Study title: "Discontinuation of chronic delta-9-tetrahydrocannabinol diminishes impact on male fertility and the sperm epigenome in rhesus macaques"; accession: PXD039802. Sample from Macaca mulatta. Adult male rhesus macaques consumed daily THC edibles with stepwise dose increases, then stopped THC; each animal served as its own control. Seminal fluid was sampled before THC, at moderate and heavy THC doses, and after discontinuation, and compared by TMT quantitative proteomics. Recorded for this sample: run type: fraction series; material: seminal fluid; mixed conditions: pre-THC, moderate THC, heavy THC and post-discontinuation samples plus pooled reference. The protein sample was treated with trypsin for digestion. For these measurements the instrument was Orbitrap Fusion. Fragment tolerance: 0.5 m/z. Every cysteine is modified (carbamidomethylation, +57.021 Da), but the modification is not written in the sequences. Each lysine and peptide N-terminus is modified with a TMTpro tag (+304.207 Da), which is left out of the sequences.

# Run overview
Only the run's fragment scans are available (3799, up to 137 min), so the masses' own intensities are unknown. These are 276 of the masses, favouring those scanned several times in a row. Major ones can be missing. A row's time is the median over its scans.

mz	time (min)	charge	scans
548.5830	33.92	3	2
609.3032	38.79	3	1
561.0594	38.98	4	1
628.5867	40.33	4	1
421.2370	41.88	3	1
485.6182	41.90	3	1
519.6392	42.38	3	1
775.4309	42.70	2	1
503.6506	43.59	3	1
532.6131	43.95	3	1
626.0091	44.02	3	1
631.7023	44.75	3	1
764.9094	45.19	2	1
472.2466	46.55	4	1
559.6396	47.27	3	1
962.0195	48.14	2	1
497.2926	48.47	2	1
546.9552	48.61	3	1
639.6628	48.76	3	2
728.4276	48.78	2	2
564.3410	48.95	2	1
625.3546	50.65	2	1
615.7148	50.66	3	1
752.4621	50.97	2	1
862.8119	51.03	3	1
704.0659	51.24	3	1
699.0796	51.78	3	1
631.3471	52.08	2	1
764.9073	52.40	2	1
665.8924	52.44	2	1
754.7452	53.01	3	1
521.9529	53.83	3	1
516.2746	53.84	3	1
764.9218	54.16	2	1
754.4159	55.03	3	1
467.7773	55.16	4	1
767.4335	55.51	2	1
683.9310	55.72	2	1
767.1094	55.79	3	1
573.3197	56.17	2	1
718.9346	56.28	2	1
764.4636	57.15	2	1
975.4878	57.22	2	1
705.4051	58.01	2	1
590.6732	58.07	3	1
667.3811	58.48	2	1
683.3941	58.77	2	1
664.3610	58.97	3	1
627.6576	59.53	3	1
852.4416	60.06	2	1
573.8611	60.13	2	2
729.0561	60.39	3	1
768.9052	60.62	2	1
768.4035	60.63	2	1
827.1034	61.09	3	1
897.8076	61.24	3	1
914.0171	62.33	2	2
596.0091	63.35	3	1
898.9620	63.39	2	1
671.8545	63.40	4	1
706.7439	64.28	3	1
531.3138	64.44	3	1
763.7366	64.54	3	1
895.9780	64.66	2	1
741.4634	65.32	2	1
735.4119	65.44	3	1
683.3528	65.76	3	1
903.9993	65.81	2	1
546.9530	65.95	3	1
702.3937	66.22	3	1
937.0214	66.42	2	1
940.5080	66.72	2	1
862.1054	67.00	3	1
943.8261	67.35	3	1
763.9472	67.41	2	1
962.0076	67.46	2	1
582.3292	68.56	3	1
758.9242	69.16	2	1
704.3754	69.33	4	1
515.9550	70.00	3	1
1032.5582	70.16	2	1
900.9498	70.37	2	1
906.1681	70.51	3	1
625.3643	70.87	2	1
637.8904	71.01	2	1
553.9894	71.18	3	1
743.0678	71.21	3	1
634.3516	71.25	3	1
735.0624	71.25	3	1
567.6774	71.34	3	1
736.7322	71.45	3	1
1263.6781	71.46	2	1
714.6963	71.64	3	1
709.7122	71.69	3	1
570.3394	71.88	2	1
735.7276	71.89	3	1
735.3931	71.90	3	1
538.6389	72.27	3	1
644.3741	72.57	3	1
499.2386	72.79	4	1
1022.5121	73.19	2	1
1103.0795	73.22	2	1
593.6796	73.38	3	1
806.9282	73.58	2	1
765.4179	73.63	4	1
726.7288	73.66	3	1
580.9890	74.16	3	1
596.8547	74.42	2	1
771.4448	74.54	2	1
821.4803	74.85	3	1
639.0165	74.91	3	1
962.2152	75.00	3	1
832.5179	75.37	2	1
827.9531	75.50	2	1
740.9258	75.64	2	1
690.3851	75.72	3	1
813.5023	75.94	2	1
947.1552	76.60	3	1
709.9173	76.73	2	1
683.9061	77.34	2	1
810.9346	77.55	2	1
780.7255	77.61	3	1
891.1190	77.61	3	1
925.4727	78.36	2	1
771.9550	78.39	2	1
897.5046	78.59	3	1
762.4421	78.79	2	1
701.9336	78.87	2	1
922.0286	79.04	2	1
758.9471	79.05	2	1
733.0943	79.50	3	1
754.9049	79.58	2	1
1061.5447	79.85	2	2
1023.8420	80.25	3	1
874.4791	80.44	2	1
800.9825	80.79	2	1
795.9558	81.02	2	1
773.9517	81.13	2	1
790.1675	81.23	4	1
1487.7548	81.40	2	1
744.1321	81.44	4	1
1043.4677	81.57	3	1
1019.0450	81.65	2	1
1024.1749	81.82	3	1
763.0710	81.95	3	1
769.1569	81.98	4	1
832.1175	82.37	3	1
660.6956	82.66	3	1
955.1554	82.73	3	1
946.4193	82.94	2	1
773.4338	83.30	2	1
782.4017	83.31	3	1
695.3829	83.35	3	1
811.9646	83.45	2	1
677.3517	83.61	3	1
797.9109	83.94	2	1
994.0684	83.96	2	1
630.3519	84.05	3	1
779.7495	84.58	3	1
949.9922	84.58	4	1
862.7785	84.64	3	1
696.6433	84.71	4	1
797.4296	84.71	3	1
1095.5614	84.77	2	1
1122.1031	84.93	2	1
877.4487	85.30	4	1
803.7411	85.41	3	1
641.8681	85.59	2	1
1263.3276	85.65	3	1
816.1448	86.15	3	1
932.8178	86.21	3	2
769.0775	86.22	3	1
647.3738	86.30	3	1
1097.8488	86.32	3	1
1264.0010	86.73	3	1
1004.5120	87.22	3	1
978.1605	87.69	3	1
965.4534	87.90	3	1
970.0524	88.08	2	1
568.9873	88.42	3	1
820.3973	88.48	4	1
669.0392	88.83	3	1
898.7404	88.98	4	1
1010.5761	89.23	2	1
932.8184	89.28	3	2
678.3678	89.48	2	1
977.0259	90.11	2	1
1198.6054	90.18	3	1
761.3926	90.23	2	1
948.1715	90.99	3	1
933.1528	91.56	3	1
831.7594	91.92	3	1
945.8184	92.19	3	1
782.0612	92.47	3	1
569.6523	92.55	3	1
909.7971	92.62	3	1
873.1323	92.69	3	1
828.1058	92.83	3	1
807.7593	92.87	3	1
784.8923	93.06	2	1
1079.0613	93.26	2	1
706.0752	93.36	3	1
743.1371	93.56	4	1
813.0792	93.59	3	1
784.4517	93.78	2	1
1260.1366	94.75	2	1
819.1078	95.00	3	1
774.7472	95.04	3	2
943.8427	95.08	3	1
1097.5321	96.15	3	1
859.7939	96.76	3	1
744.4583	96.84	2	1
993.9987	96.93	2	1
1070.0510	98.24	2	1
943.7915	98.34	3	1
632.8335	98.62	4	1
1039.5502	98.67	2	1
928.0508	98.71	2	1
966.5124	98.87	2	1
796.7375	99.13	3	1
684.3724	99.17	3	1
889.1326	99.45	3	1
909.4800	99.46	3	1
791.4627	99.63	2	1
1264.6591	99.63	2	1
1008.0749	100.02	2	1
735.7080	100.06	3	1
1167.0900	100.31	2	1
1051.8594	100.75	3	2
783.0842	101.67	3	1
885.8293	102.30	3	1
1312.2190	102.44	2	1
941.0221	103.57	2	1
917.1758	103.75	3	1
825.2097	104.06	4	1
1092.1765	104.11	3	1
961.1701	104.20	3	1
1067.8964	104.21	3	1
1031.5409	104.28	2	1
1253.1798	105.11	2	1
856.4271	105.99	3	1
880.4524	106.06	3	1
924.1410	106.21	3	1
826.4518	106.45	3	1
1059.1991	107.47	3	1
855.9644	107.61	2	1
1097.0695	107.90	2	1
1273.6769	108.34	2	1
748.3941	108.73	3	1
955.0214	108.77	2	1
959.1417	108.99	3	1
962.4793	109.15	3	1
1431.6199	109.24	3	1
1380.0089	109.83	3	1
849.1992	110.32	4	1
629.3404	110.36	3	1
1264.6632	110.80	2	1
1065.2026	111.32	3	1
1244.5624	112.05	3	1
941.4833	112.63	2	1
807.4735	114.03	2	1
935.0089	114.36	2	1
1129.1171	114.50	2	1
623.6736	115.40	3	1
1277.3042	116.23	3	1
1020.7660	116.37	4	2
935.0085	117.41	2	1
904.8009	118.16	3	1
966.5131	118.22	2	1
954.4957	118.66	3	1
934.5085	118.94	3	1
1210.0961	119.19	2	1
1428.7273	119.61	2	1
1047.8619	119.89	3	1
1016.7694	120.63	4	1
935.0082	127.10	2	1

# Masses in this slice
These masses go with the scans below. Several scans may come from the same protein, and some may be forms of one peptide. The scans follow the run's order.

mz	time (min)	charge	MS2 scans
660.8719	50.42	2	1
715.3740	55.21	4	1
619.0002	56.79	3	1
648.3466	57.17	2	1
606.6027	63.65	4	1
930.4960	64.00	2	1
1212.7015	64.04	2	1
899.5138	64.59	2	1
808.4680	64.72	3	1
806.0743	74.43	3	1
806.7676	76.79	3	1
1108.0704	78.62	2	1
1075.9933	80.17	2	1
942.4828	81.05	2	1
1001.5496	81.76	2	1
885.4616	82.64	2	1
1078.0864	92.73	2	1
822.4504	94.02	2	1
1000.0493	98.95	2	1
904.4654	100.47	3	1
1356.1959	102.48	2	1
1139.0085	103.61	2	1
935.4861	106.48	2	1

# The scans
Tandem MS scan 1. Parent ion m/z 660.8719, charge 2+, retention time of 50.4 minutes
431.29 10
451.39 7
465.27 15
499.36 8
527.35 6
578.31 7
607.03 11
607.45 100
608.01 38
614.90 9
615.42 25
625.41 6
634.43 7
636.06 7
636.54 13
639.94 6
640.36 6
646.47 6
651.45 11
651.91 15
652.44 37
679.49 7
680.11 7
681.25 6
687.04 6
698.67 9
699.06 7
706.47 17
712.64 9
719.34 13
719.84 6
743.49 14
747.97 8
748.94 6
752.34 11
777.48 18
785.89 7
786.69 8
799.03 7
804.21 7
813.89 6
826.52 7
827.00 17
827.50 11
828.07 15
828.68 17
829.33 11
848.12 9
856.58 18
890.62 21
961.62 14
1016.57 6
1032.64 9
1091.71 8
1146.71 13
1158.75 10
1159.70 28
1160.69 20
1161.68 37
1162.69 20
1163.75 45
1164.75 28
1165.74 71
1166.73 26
Fragment assignments: 431.29 (y_4); 615.42 (y_6); 743.49 (y_7); 856.58 (y_8); 465.27 (b_1); 578.31 (b_2); 706.47 (b_3); 777.48 (b_4); 890.62 (b_5); 961.62 (b_6); 1032.64 (b_7); 1146.71 (b_8); 527.35 (y_5-NH3); 651.91 (parent-H2O^2+)
Interpretation: CIQAIAANR 99%
From: Lactotransferrin (LTF, F7BYZ5)

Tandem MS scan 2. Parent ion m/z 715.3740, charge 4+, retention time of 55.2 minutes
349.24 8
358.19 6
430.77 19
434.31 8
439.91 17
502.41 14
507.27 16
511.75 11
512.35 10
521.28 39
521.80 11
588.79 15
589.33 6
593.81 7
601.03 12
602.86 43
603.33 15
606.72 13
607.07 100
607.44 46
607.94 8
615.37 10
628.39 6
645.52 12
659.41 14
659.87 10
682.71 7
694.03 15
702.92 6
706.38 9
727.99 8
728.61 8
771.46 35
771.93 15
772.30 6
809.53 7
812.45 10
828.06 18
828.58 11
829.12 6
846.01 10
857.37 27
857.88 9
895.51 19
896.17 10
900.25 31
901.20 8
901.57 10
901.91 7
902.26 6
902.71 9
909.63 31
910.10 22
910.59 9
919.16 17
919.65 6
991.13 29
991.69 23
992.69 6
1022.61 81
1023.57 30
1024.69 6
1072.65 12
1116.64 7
Fragment assignments: 812.45 (y_6); 1022.61 (y_8); 511.75 (y_8^2+); 727.99 (y_9^2+); 771.46 (y_10^2+); 828.06 (y_11^2+); 909.63 (y_12^2+); 991.13 (y_13^2+); 1072.65 (y_14^2+); 434.31 (b_1); 628.39 (b_3); 358.19 (b_4^2+); 439.91 (b_5^2+); 521.28 (b_6^2+); 602.86 (b_7^2+); 659.41 (b_8^2+); 702.92 (b_9^2+); 919.16 (b_10^2+); 645.52 (b_11^3+); 857.37 (b_16^3+); 694.03 (b_9-H2O^2+); 1023.57 (y_8 isotope)
Interpretation: EGHSYYYISKPIHQQEDR 99%
From: Ephrin-A1 (EFNA1, A0A5F8AJF3)

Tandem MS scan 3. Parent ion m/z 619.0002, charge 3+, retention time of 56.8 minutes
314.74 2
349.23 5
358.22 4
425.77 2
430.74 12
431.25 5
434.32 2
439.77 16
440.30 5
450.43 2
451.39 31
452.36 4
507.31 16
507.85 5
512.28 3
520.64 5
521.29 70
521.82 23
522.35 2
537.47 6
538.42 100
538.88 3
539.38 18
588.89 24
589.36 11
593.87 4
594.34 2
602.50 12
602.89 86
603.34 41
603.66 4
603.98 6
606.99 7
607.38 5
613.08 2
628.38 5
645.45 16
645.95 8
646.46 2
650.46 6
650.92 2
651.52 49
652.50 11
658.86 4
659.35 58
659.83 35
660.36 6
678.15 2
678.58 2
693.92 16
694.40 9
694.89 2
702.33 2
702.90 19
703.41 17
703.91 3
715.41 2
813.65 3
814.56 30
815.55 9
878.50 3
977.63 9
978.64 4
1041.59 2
Against scan 2, the neutral mass is about 1003.49 Da lighter. Shared peaks include that scan's b_1, b_3, b_4^2+, b_5^2+, b_6^2+, b_7^2+ and b_8^2+.
Fragment assignments: 451.39 (y_1); 538.42 (y_2); 651.52 (y_3); 814.56 (y_4); 977.63 (y_5); 434.32 (b_1); 628.38 (b_3); 715.41 (b_4); 358.22 (b_4^2+); 878.50 (b_5); 439.77 (b_5^2+); 1041.59 (b_6); 521.29 (b_6^2+); 602.89 (b_7^2+); 659.35 (b_8^2+); 430.74 (b_5-H2O^2+); 593.87 (b_7-H2O^2+); 693.92 (b_9-H2O^2+); 452.36 (y_1 isotope); 652.50 (y_3 isotope); 815.55 (y_4 isotope); 978.64 (y_5 isotope)
Interpretation: EGHSYYYISK 99%
From: Ephrin-A1 (EFNA1, A0A5F8AJF3)

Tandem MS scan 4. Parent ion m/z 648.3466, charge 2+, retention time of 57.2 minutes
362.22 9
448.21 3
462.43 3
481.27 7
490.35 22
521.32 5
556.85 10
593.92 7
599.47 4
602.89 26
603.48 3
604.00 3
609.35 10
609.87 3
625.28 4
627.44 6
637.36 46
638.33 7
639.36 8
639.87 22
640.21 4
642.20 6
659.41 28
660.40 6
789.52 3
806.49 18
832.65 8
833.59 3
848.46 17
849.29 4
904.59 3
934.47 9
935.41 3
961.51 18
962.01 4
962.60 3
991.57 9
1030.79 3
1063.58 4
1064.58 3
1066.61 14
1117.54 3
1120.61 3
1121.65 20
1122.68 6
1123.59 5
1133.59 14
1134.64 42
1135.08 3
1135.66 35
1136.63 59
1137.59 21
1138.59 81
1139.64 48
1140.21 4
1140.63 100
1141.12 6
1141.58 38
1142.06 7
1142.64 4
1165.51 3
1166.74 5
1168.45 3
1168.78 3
Fragment assignments: 448.21 (y_3); 659.41 (y_5); 806.49 (y_6); 934.47 (y_7); 362.22 (b_1); 490.35 (b_2); 637.36 (b_3); 848.46 (b_5); 961.51 (b_6); 1121.65 (b_7); 462.43 (a_2); 609.35 (a_3); 639.36 (parent-H2O^2+); 638.33 (b_3 isotope); 660.40 (y_5 isotope); 849.29 (b_5 isotope); 935.41 (y_7 isotope); 1122.68 (b_7 isotope)
Interpretation: GQFPNLCR 99%
From: Lactotransferrin (LTF, F7BYZ5)

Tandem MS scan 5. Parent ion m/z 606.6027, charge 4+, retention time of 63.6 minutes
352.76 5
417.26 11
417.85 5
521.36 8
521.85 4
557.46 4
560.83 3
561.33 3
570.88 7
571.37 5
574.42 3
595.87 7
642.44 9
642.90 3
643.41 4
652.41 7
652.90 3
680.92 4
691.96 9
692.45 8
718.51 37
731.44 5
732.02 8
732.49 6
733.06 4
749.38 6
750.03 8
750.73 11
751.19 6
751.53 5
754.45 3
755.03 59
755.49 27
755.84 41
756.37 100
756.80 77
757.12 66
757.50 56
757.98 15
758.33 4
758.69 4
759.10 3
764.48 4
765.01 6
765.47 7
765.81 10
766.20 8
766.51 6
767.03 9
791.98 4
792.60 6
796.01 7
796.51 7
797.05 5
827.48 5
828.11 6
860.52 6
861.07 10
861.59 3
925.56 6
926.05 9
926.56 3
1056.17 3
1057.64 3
Fragment assignments: 417.26 (y_4^2+); 642.44 (y_8^2+); 691.96 (y_9^2+); 756.37 (y_10^2+); 791.98 (y_11^2+); 827.48 (y_12^2+); 925.56 (y_14^2+); 574.42 (b_2); 521.36 (b_7^2+); 570.88 (b_8^2+); 652.41 (b_9^2+); 680.92 (b_10^2+); 731.44 (b_11^2+); 796.01 (b_12^2+); 860.52 (b_13^2+); 718.51 (b_14^3+); 750.73 (b_15^3+)
Interpretation: LRPVAAEVYGTEEKPR 99%
From: Lactotransferrin (LTF, F7BYZ5)

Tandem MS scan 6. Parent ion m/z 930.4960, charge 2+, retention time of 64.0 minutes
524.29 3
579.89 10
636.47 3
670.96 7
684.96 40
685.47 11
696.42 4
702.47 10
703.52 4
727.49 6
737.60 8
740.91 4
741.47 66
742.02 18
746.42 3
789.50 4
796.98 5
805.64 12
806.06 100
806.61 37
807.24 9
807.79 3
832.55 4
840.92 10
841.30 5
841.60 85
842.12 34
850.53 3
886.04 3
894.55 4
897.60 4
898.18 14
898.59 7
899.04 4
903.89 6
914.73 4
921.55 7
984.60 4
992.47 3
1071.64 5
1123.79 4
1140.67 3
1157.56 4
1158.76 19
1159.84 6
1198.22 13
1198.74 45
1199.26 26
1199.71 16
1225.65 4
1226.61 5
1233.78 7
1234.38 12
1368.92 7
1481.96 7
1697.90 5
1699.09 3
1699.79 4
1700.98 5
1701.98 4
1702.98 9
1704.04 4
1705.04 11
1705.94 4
Fragment assignments: 702.47 (y_6); 789.50 (y_7); 737.60 (b_1); 897.60 (b_2); 984.60 (b_3); 1071.64 (b_4); 1158.76 (b_5); 579.89 (b_5^2+); 1368.92 (b_7); 684.96 (b_7^2+); 1481.96 (b_8); 741.47 (b_8^2+); 806.06 (b_9^2+); 841.60 (b_10^2+); 1140.67 (b_5-H2O); 921.55 (parent-H2O^2+); 703.52 (y_6 isotope); 1159.84 (b_5 isotope)
Interpretation: KCSSSPLLEAC 99%
From: Lactotransferrin (LTF, F7BYZ5)

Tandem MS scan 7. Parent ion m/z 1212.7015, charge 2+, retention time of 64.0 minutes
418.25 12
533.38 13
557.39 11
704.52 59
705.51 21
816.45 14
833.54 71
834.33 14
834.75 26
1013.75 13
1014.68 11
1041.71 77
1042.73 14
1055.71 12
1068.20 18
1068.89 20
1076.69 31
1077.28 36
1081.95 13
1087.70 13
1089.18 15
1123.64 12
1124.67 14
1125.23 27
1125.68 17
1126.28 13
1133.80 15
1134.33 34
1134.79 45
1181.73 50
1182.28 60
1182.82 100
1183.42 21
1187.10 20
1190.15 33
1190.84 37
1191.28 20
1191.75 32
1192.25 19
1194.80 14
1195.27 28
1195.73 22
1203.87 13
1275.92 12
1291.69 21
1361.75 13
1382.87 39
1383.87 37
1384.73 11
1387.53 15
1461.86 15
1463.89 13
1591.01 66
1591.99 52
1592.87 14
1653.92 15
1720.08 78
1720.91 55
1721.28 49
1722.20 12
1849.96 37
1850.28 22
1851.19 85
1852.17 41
Fragment assignments: 704.52 (y_3); 833.54 (y_4); 1382.87 (y_9); 1653.92 (y_12); 1849.96 (y_14); 418.25 (b_1); 1041.71 (b_7); 1461.86 (b_11); 1591.01 (b_12); 1720.08 (b_13); 1076.69 (b_14^2+); 1125.23 (b_15^2+); 557.39 (b_2-NH3); 1013.75 (a_7); 705.51 (y_3 isotope); 1042.73 (b_7 isotope); 1383.87 (y_9 isotope); 1591.99 (b_12 isotope); 1720.91 (b_13 isotope)
Interpretation: LRPVAAEVYGTEEKPR selected as M+1 99%
From: Lactotransferrin (LTF, F7BYZ5)

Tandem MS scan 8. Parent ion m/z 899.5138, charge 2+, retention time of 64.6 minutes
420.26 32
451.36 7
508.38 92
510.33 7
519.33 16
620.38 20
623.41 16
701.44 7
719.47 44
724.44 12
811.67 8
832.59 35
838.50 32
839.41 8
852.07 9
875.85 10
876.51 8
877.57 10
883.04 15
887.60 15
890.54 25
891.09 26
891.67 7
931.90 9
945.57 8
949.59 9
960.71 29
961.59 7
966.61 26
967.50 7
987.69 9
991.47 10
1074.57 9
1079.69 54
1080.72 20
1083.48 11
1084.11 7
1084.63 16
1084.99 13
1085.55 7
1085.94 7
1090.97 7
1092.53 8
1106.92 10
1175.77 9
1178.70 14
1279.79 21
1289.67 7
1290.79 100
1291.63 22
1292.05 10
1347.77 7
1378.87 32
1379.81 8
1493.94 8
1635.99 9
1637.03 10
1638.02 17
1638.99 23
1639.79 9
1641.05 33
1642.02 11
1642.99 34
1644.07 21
Fragment assignments: 451.36 (y_1); 508.38 (y_2); 623.41 (y_3); 724.44 (y_4); 838.50 (y_5); 966.61 (y_6); 1079.69 (y_7); 1178.70 (y_8); 1279.79 (y_9); 1378.87 (y_10); 420.26 (b_1); 519.33 (b_2); 620.38 (b_3); 719.47 (b_4); 832.59 (b_5); 960.71 (b_6); 1074.57 (b_7); 1175.77 (b_8); 1290.79 (b_9); 1347.77 (b_10); 949.59 (y_6-NH3); 701.44 (b_4-H2O); 890.54 (parent-H2O^2+); 839.41 (y_5 isotope); 961.59 (b_6 isotope); 967.50 (y_6 isotope); 1080.72 (y_7 isotope); 1291.63 (b_9 isotope); 1379.81 (y_10 isotope)
Interpretation: DVTVLQNTDGK 99%
From: Lactotransferrin (LTF, F7BYZ5)

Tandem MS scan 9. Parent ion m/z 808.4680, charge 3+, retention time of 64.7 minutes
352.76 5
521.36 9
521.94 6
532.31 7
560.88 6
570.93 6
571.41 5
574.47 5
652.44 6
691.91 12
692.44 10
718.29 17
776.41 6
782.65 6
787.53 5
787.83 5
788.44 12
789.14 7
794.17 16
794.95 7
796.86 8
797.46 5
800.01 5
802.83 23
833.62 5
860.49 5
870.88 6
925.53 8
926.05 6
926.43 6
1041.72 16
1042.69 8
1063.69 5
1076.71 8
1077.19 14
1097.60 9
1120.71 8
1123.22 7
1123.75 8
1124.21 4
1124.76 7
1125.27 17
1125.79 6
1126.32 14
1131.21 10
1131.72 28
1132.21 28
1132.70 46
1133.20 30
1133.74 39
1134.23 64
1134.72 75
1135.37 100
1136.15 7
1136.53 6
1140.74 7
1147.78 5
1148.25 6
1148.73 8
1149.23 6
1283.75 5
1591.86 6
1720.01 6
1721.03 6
The same neutral mass as scan 5, in a different charge state. Shared peaks include scan 5's b_2, b_7^2+, b_8^2+, b_9^2+, b_13^2+, b_14^3+, y_9^2+ and y_14^2+.
Fragment assignments: 352.76 (y_3^2+); 833.62 (y_4); 1063.69 (y_6); 532.31 (y_6^2+); 1120.71 (y_7); 560.88 (y_7^2+); 1283.75 (y_8); 691.91 (y_9^2+); 925.53 (y_14^2+); 574.47 (b_2); 1041.72 (b_7); 521.36 (b_7^2+); 1140.74 (b_8); 570.93 (b_8^2+); 652.44 (b_9^2+); 1720.01 (b_13); 860.49 (b_13^2+); 1076.71 (b_14^2+); 718.29 (b_14^3+); 1125.27 (b_15^2+); 1123.75 (b_8-NH3); 802.83 (parent-H2O^3+); 1042.69 (b_7 isotope); 1721.03 (b_13 isotope)
Interpretation: LRPVAAEVYGTEEKPR 99%
From: Lactotransferrin (LTF, F7BYZ5)

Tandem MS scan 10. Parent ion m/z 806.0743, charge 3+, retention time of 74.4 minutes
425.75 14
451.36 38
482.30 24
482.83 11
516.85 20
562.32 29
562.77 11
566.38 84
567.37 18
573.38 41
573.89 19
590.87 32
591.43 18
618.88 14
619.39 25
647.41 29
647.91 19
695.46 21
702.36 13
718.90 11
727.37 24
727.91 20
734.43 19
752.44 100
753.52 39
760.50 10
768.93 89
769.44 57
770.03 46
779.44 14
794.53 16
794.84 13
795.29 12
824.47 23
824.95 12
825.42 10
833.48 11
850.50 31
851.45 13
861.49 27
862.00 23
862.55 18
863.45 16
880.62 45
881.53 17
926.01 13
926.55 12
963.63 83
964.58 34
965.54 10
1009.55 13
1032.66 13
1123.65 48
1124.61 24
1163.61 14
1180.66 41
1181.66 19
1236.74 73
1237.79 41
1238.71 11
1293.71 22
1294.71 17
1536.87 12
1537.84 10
Fragment assignments: 451.36 (y_1); 566.38 (y_2); 695.46 (y_3); 752.44 (y_4); 880.62 (y_5); 1009.55 (y_6); 1180.66 (y_8); 590.87 (y_8^2+); 727.37 (y_10^2+); 779.44 (b_4); 850.50 (b_5); 963.63 (b_6); 1236.74 (b_8); 618.88 (b_8^2+); 1536.87 (b_11); 768.93 (b_11^2+); 861.49 (b_13^2+); 926.01 (b_14^2+); 1163.61 (y_8-NH3); 562.32 (y_7^2+ or b_7^2+); 647.41 (y_9^2+ or b_9^2+); 1123.65 (y_7 or b_7); 1293.71 (y_9 or b_9); 567.37 (y_2 isotope); 753.52 (y_4 isotope); 851.45 (b_5 isotope); 881.53 (y_5 isotope); 964.58 (b_6 isotope); 1181.66 (y_8 isotope); 1237.79 (b_8 isotope); 1537.84 (b_11 isotope)
Interpretation: SNLCALCIGNEQGEDK 99%
From: Lactotransferrin (LTF, F7BYZ5)

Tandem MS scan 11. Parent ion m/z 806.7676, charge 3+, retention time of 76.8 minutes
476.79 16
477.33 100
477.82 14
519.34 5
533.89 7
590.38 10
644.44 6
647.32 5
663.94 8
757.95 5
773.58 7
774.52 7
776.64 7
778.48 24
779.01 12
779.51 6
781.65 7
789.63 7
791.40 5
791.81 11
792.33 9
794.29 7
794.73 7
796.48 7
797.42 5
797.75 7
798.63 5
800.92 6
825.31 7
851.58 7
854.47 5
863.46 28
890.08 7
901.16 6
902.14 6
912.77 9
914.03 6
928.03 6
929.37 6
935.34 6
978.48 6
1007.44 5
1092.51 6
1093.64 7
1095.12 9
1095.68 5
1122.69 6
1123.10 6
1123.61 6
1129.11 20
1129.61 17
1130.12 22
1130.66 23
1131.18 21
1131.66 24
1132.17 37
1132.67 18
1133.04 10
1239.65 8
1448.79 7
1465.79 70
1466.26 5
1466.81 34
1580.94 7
Fragment assignments: 519.34 (y_4); 863.46 (y_7); 978.48 (y_8); 1092.51 (y_9); 1239.65 (y_10); 1465.79 (y_12); 1580.94 (y_13); 477.33 (b_3^2+); 533.89 (b_4^2+); 590.38 (b_5^2+); 663.94 (b_6^2+); 778.48 (b_8^2+); 1122.69 (b_14^2+); 1448.79 (y_12-NH3)
Interpretation: TKN(deam)LLFNDNTECLAR 98%
From: Lactotransferrin (LTF, F7BYZ5)

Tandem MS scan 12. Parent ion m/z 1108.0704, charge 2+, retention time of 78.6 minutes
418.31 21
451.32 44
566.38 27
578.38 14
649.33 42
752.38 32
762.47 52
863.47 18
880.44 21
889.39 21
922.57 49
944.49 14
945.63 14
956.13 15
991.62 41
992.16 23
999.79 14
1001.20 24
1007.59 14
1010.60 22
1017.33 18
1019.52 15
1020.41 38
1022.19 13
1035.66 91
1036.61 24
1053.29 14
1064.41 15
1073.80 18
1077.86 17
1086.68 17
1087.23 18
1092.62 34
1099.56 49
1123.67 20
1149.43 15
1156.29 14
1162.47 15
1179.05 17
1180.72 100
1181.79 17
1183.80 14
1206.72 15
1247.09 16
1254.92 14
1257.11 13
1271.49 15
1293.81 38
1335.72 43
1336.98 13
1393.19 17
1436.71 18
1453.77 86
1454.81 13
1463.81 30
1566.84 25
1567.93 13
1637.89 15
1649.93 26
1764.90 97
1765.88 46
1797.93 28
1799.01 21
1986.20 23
Compared with scan 10, the neutral mass is about 201.07 Da lighter. Recurring here: scan 10's y_1, y_2, y_4, y_5 and y_8. Shifted by that mass: that scan's b_4 to 578.38 (b_2 here), b_5 to 649.33 (b_3 here), b_6 to 762.47 (b_4 here), b_8 to 1035.66 (b_6 here), b_11 to 1335.72 (b_9 here).
Fragment assignments: 451.32 (y_1); 566.38 (y_2); 752.38 (y_4); 880.44 (y_5); 1123.67 (y_7); 1180.72 (y_8); 1293.81 (y_9); 1453.77 (y_10); 1566.84 (y_11); 1637.89 (y_12); 1797.93 (y_13); 418.31 (b_1); 578.38 (b_2); 649.33 (b_3); 762.47 (b_4); 922.57 (b_5); 1035.66 (b_6); 1092.62 (b_7); 1206.72 (b_8); 1335.72 (b_9); 1463.81 (b_10); 1649.93 (b_12); 1764.90 (b_13); 863.47 (y_5-NH3); 991.62 (y_6-H2O); 1436.71 (y_10-NH3); 1007.59 (a_6); 1099.56 (parent-H2O^2+); 1036.61 (b_6 isotope); 1181.79 (y_8 isotope); 1454.81 (y_10 isotope); 1567.93 (y_11 isotope); 1765.88 (b_13 isotope); 1799.01 (y_13 isotope)
Interpretation: LCALCIGNEQGEDK 99%
From: Lactotransferrin (LTF, F7BYZ5)

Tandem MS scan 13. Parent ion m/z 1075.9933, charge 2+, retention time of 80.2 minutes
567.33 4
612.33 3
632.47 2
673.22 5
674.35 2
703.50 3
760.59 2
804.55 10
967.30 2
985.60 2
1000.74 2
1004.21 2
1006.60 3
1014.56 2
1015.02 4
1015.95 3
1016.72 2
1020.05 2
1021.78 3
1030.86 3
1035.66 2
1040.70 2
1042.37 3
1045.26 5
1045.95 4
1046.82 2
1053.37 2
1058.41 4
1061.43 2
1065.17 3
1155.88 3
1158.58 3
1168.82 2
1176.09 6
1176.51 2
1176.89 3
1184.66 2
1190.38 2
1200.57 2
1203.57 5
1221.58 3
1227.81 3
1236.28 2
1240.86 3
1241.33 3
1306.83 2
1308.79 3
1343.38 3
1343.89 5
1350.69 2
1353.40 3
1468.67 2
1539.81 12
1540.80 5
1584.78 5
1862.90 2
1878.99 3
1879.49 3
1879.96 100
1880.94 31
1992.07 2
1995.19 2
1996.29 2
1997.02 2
Fragment assignments: 612.33 (y_6); 1058.41 (y_10); 1584.78 (y_14); 567.33 (b_2); 1006.60 (b_5); 1221.58 (b_7); 1308.79 (b_8); 1468.67 (b_9); 1539.81 (b_10); 1879.96 (b_14); 1203.57 (b_7-H2O); 1862.90 (b_14-NH3); 1540.80 (b_10 isotope); 1880.94 (b_14 isotope)
Interpretation: FDEYFSQSCAPGADPR 99%
From: Lactotransferrin (LTF, F7BYZ5)

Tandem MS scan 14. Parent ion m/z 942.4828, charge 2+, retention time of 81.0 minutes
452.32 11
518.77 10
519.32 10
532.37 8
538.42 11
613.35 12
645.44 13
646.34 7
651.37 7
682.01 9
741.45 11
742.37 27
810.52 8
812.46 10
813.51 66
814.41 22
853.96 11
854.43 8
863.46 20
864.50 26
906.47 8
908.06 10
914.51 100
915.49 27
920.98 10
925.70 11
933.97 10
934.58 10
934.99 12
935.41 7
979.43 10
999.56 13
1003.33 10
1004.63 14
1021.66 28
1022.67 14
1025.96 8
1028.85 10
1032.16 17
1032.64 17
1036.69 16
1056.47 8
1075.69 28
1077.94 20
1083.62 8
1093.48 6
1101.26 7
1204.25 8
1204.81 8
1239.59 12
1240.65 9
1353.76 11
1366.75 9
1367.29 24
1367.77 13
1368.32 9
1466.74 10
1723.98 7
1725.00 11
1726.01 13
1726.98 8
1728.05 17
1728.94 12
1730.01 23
Compared with scan 11, this peptide measures about 534.33 Da lighter. Shared peaks include that scan's y_4, y_7 and y_10.
Fragment assignments: 519.32 (y_4); 863.46 (y_7); 1239.59 (y_10); 532.37 (b_2); 645.44 (b_3); 906.47 (b_5); 1021.66 (b_6); 1004.63 (b_6-NH3); 646.34 (b_3 isotope); 1022.67 (b_6 isotope); 1240.65 (y_10 isotope)
Interpretation: NLLFNDNTECLAR 90%
From: Lactotransferrin (LTF, F7BYZ5)

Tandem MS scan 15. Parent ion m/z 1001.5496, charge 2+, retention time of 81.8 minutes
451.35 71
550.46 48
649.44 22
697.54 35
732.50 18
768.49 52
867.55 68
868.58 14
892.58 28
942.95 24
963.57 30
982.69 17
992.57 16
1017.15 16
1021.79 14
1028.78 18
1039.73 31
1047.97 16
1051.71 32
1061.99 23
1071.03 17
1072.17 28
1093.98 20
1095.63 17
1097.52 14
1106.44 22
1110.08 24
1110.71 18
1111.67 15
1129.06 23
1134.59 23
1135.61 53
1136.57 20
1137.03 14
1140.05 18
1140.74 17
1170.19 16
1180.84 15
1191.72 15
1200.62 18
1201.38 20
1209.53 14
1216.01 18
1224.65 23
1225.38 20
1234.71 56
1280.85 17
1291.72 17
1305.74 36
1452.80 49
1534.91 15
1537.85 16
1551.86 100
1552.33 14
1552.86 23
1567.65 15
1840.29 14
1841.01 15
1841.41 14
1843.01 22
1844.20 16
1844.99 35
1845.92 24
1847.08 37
Fragment assignments: 451.35 (y_1); 697.54 (y_3); 768.49 (y_4); 867.55 (y_5); 982.69 (y_6); 1039.73 (y_7); 1110.71 (y_8); 1224.65 (y_9); 1537.85 (y_12); 649.44 (b_3); 892.58 (b_5); 963.57 (b_6); 1135.61 (b_8); 1234.71 (b_9); 1305.74 (b_10); 1452.80 (b_11); 1551.86 (b_12); 1534.91 (b_12-NH3); 550.46 (y_2 or a_2); 868.58 (y_5 isotope); 1111.67 (y_8 isotope); 1136.57 (b_8 isotope)
Interpretation: CLAENAGDVAFVK 99%
From: Lactotransferrin (LTF, F7BYZ5)

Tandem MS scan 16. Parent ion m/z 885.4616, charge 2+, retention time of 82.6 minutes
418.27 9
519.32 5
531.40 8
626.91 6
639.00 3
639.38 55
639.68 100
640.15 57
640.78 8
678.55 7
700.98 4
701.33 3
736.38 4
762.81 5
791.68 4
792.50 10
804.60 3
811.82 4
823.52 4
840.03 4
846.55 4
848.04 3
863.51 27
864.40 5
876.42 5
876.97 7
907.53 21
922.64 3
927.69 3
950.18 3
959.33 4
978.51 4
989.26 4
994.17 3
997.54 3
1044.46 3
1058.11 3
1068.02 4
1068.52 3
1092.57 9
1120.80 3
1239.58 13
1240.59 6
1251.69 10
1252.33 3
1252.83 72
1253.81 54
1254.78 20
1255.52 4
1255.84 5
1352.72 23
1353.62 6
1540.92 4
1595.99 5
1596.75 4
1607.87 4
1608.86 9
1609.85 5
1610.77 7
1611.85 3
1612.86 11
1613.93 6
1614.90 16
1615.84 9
Compared with scan 14, the neutral mass is about 114.04 Da lighter. The peaks in common include that scan's y_4, y_7 and y_10. Shifted by that mass: that scan's b_2 to 418.27 (b_1 here), b_3 to 531.40 (b_2 here), b_5 to 792.50 (b_4 here), b_6 to 907.53 (b_5 here).
Fragment assignments: 519.32 (y_4); 863.51 (y_7); 978.51 (y_8); 1092.57 (y_9); 1239.58 (y_10); 1352.72 (y_11); 418.27 (b_1); 531.40 (b_2); 678.55 (b_3); 792.50 (b_4); 907.53 (b_5); 1251.69 (b_8); 1595.99 (b_11); 864.40 (y_7 isotope); 1240.59 (y_10 isotope); 1353.62 (y_11 isotope)
Interpretation: LLFNDNTECLAR 99%
From: Lactotransferrin (LTF, F7BYZ5)

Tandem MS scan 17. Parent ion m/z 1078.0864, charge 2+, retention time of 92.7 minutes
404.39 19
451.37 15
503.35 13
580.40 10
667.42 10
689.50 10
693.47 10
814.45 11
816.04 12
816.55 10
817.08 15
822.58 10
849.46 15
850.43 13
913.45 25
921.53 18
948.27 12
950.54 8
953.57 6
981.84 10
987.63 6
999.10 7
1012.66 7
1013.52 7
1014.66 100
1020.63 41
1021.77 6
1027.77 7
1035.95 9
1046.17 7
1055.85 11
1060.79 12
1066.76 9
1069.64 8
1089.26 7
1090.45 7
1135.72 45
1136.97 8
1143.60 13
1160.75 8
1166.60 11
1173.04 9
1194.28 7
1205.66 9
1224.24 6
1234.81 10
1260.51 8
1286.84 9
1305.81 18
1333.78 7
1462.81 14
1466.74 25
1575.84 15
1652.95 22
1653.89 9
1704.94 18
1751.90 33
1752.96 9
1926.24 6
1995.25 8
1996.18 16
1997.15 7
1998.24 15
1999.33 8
Fragment assignments: none
Interpretation: no confident match

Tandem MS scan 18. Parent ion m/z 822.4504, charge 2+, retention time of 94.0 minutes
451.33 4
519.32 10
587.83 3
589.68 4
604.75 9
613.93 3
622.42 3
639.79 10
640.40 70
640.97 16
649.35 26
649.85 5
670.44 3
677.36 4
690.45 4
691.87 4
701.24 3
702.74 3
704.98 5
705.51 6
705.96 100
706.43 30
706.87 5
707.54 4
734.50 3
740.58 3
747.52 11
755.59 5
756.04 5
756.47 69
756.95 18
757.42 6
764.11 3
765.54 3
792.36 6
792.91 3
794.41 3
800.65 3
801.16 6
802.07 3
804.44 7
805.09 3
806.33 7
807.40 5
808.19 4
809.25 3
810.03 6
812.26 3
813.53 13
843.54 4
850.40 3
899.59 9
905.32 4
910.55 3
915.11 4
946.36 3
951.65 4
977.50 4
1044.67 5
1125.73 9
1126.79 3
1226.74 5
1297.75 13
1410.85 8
Fragment assignments: 519.32 (y_5); 1125.73 (b_7); 1226.74 (b_8); 1297.75 (b_9); 1410.85 (b_10); 813.53 (parent-H2O^2+); 1126.79 (b_7 isotope)
Interpretation: YLGPQYVTAITN 75%
From: Lactotransferrin (LTF, F7BYZ5), if the peptide is right

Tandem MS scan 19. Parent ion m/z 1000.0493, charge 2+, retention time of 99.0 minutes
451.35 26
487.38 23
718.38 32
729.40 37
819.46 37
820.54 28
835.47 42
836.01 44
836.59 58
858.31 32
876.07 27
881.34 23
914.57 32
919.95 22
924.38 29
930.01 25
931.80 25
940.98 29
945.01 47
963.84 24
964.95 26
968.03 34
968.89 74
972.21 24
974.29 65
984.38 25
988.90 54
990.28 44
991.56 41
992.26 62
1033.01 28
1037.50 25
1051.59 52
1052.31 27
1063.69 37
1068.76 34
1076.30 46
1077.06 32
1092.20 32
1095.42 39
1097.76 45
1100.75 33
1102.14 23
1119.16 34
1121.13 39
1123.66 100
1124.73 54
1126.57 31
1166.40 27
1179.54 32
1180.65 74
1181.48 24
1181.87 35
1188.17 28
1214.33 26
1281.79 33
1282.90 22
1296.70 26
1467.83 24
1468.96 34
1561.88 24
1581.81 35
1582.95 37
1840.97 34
Fragment assignments: 487.38 (y_5); 729.40 (y_7); 1123.66 (y_11); 1180.65 (y_12); 1281.79 (y_13); 1467.83 (y_14); 1581.81 (y_15); 718.38 (b_3); 819.46 (b_4); 1124.73 (y_11 isotope); 1181.48 (y_12 isotope); 1282.90 (y_13 isotope); 1582.95 (y_15 isotope)
Interpretation: LNWTGPPEAIEAAVAR 90%
From: Lactotransferrin (LTF, F7BYZ5)

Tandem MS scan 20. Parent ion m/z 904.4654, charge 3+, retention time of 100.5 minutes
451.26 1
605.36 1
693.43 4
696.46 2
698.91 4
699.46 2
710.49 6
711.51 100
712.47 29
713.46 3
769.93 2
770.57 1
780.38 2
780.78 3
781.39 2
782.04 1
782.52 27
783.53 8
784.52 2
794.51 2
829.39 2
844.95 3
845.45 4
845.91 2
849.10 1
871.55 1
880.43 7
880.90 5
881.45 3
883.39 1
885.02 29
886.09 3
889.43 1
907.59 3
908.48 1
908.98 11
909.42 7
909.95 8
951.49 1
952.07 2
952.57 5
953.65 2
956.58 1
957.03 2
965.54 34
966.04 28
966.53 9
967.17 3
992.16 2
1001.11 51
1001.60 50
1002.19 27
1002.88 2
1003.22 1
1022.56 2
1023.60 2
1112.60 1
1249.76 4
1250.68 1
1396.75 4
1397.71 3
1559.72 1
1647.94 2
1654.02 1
Fragment assignments: 711.51 (y_3); 782.52 (y_4); 952.57 (y_6); 693.43 (b_4); 794.51 (b_5); 907.59 (b_6); 1022.56 (b_7); 1249.76 (b_10); 1396.75 (b_11); 698.91 (b_11^2+); 844.95 (b_13^2+); 880.43 (b_14^2+); 908.98 (b_15^2+); 965.54 (b_16^2+); 1001.11 (b_17^2+); 712.47 (y_3 isotope); 783.53 (y_4 isotope); 908.48 (b_6 isotope); 953.65 (y_6 isotope); 1250.68 (b_10 isotope); 1397.71 (b_11 isotope)
Interpretation: ADAMTLDGGLM(ox)YEAGLAPYK 99%
From: Lactotransferrin (LTF, F7BYZ5)

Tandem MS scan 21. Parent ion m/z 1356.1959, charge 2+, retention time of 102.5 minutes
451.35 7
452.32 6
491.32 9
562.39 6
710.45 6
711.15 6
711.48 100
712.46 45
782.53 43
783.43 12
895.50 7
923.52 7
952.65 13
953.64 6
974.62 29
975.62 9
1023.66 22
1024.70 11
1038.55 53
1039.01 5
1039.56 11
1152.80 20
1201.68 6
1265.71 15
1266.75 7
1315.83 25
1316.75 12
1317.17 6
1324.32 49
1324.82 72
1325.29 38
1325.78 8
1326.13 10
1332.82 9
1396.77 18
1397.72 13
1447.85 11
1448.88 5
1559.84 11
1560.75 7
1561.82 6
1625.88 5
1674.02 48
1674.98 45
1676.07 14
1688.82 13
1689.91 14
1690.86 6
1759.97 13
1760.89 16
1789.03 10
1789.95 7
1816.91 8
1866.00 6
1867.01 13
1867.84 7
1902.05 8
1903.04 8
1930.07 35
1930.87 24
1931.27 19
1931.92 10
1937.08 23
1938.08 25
The same neutral mass as scan 20, at another charge, but 2 min later. A modification may sit on another residue here, which would move the fragments between the two sites. The peaks in common include scan 20's b_11, y_3, y_4 and y_6.
Fragment assignments: 451.35 (y_1); 711.48 (y_3); 782.53 (y_4); 952.65 (y_6); 1023.66 (y_7); 1152.80 (y_8); 1315.83 (y_9); 1674.02 (y_13); 1789.03 (y_14); 491.32 (b_2); 562.39 (b_3); 923.52 (b_6); 1038.55 (b_7); 1265.71 (b_10); 1396.77 (b_11); 1688.82 (b_13); 1759.97 (b_14); 1816.91 (b_15); 1930.07 (b_16); 1559.84 (b_12 or y_11); 712.46 (y_3 isotope); 783.43 (y_4 isotope); 953.64 (y_6 isotope); 1024.70 (y_7 isotope); 1266.75 (b_10 isotope); 1316.75 (y_9 isotope); 1397.72 (b_11 isotope); 1674.98 (y_13 isotope); 1689.91 (b_13 isotope); 1760.89 (b_14 isotope); 1789.95 (y_14 isotope); 1930.87 (b_16 isotope)
Interpretation: ADAM(ox)TLDGGLMYEAGLAPYK 99%
From: Lactotransferrin (LTF, F7BYZ5)

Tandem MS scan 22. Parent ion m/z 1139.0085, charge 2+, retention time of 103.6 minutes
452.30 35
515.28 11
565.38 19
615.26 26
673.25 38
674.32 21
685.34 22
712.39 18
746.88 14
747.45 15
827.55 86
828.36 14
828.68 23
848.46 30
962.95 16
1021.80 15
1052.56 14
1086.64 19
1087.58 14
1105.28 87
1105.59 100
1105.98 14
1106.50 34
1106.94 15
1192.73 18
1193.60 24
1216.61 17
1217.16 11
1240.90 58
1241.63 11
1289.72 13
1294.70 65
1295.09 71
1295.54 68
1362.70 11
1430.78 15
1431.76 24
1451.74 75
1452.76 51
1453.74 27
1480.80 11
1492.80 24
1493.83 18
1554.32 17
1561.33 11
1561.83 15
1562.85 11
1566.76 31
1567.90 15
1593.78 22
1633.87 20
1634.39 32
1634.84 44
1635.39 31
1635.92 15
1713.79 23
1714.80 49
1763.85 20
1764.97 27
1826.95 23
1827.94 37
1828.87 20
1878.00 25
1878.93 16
Fragment assignments: none
Interpretation: no confident match

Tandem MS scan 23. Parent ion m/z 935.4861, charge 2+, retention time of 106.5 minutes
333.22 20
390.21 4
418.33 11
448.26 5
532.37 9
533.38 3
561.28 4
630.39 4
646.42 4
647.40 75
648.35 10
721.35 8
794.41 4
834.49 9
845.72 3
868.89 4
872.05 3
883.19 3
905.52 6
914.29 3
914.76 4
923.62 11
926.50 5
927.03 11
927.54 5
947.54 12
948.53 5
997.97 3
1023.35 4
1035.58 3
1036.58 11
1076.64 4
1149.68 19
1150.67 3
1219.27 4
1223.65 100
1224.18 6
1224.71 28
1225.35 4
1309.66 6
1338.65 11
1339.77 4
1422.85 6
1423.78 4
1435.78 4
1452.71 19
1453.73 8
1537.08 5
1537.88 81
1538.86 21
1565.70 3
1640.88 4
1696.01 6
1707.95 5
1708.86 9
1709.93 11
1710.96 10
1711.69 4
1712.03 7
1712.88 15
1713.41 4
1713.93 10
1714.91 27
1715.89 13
Fragment assignments: 333.22 (y_3); 448.26 (y_4); 561.28 (y_5); 721.35 (y_6); 834.49 (y_7); 947.54 (y_8); 1076.64 (y_9); 1223.65 (y_10); 1338.65 (y_11); 1452.71 (y_12); 418.33 (b_1); 532.37 (b_2); 647.40 (b_3); 794.41 (b_4); 923.62 (b_5); 1036.58 (b_6); 1149.68 (b_7); 1309.66 (b_8); 1422.85 (b_9); 1537.88 (b_10); 1696.01 (b_12); 1435.78 (y_12-NH3); 630.39 (b_3-NH3); 905.52 (b_5-H2O); 390.21 (a_1); 926.50 (parent-H2O^2+); 533.38 (b_2 isotope); 648.35 (b_3 isotope); 948.53 (y_8 isotope); 1150.67 (b_7 isotope); 1339.77 (y_11 isotope); 1423.78 (b_9 isotope); 1453.73 (y_12 isotope); 1538.86 (b_10 isotope)
Interpretation: LNDFELLCLDGTR 99%
From: Lactotransferrin (LTF, F7BYZ5)

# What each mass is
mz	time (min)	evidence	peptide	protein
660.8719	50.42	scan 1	CIQAIAANR	LTF
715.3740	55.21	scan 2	EGHSYYYISKPIHQQEDR	EFNA1
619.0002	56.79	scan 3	EGHSYYYISK	EFNA1
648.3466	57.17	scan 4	GQFPNLCR	LTF
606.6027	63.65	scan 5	LRPVAAEVYGTEEKPR	LTF
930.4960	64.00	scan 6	KCSSSPLLEAC	LTF
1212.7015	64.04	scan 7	LRPVAAEVYGTEEKPR selected as M+1	LTF
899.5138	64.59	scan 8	DVTVLQNTDGK	LTF
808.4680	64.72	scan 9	LRPVAAEVYGTEEKPR	LTF
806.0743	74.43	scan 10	SNLCALCIGNEQGEDK	LTF
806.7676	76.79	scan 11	TKN(deam)LLFNDNTECLAR	LTF
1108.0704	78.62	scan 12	LCALCIGNEQGEDK	LTF
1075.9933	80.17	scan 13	FDEYFSQSCAPGADPR	LTF
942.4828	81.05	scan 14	NLLFNDNTECLAR	LTF
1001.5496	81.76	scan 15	CLAENAGDVAFVK	LTF
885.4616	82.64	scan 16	LLFNDNTECLAR	LTF
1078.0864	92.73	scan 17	unknown	-
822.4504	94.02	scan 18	YLGPQYVTAITN (uncertain)	LTF, if the peptide is right
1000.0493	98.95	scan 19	LNWTGPPEAIEAAVAR	LTF
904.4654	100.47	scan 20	ADAMTLDGGLM(ox)YEAGLAPYK	LTF
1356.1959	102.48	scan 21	ADAM(ox)TLDGGLMYEAGLAPYK	LTF
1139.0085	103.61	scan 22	unknown	-
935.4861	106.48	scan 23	LNDFELLCLDGTR	LTF

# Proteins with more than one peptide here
- Scans 1, 4, 5, 6, 7, 8, 9, 10, 11, 12, 13, 14, 15, 16, 19, 20, 21 and 23: 15 peptides of Lactotransferrin (LTF, F7BYZ5). These scans cover residues 64-108, 155-170, 183-190, 541-572, 590-613, 624-636, 694-708 and 732-742 of its 747 residues. Scan 18 may belong here too.
- Scans 2 and 3: 2 peptides of Ephrin-A1 (EFNA1, A0A5F8AJF3). These scans cover residues 122-139 of its 205 residues.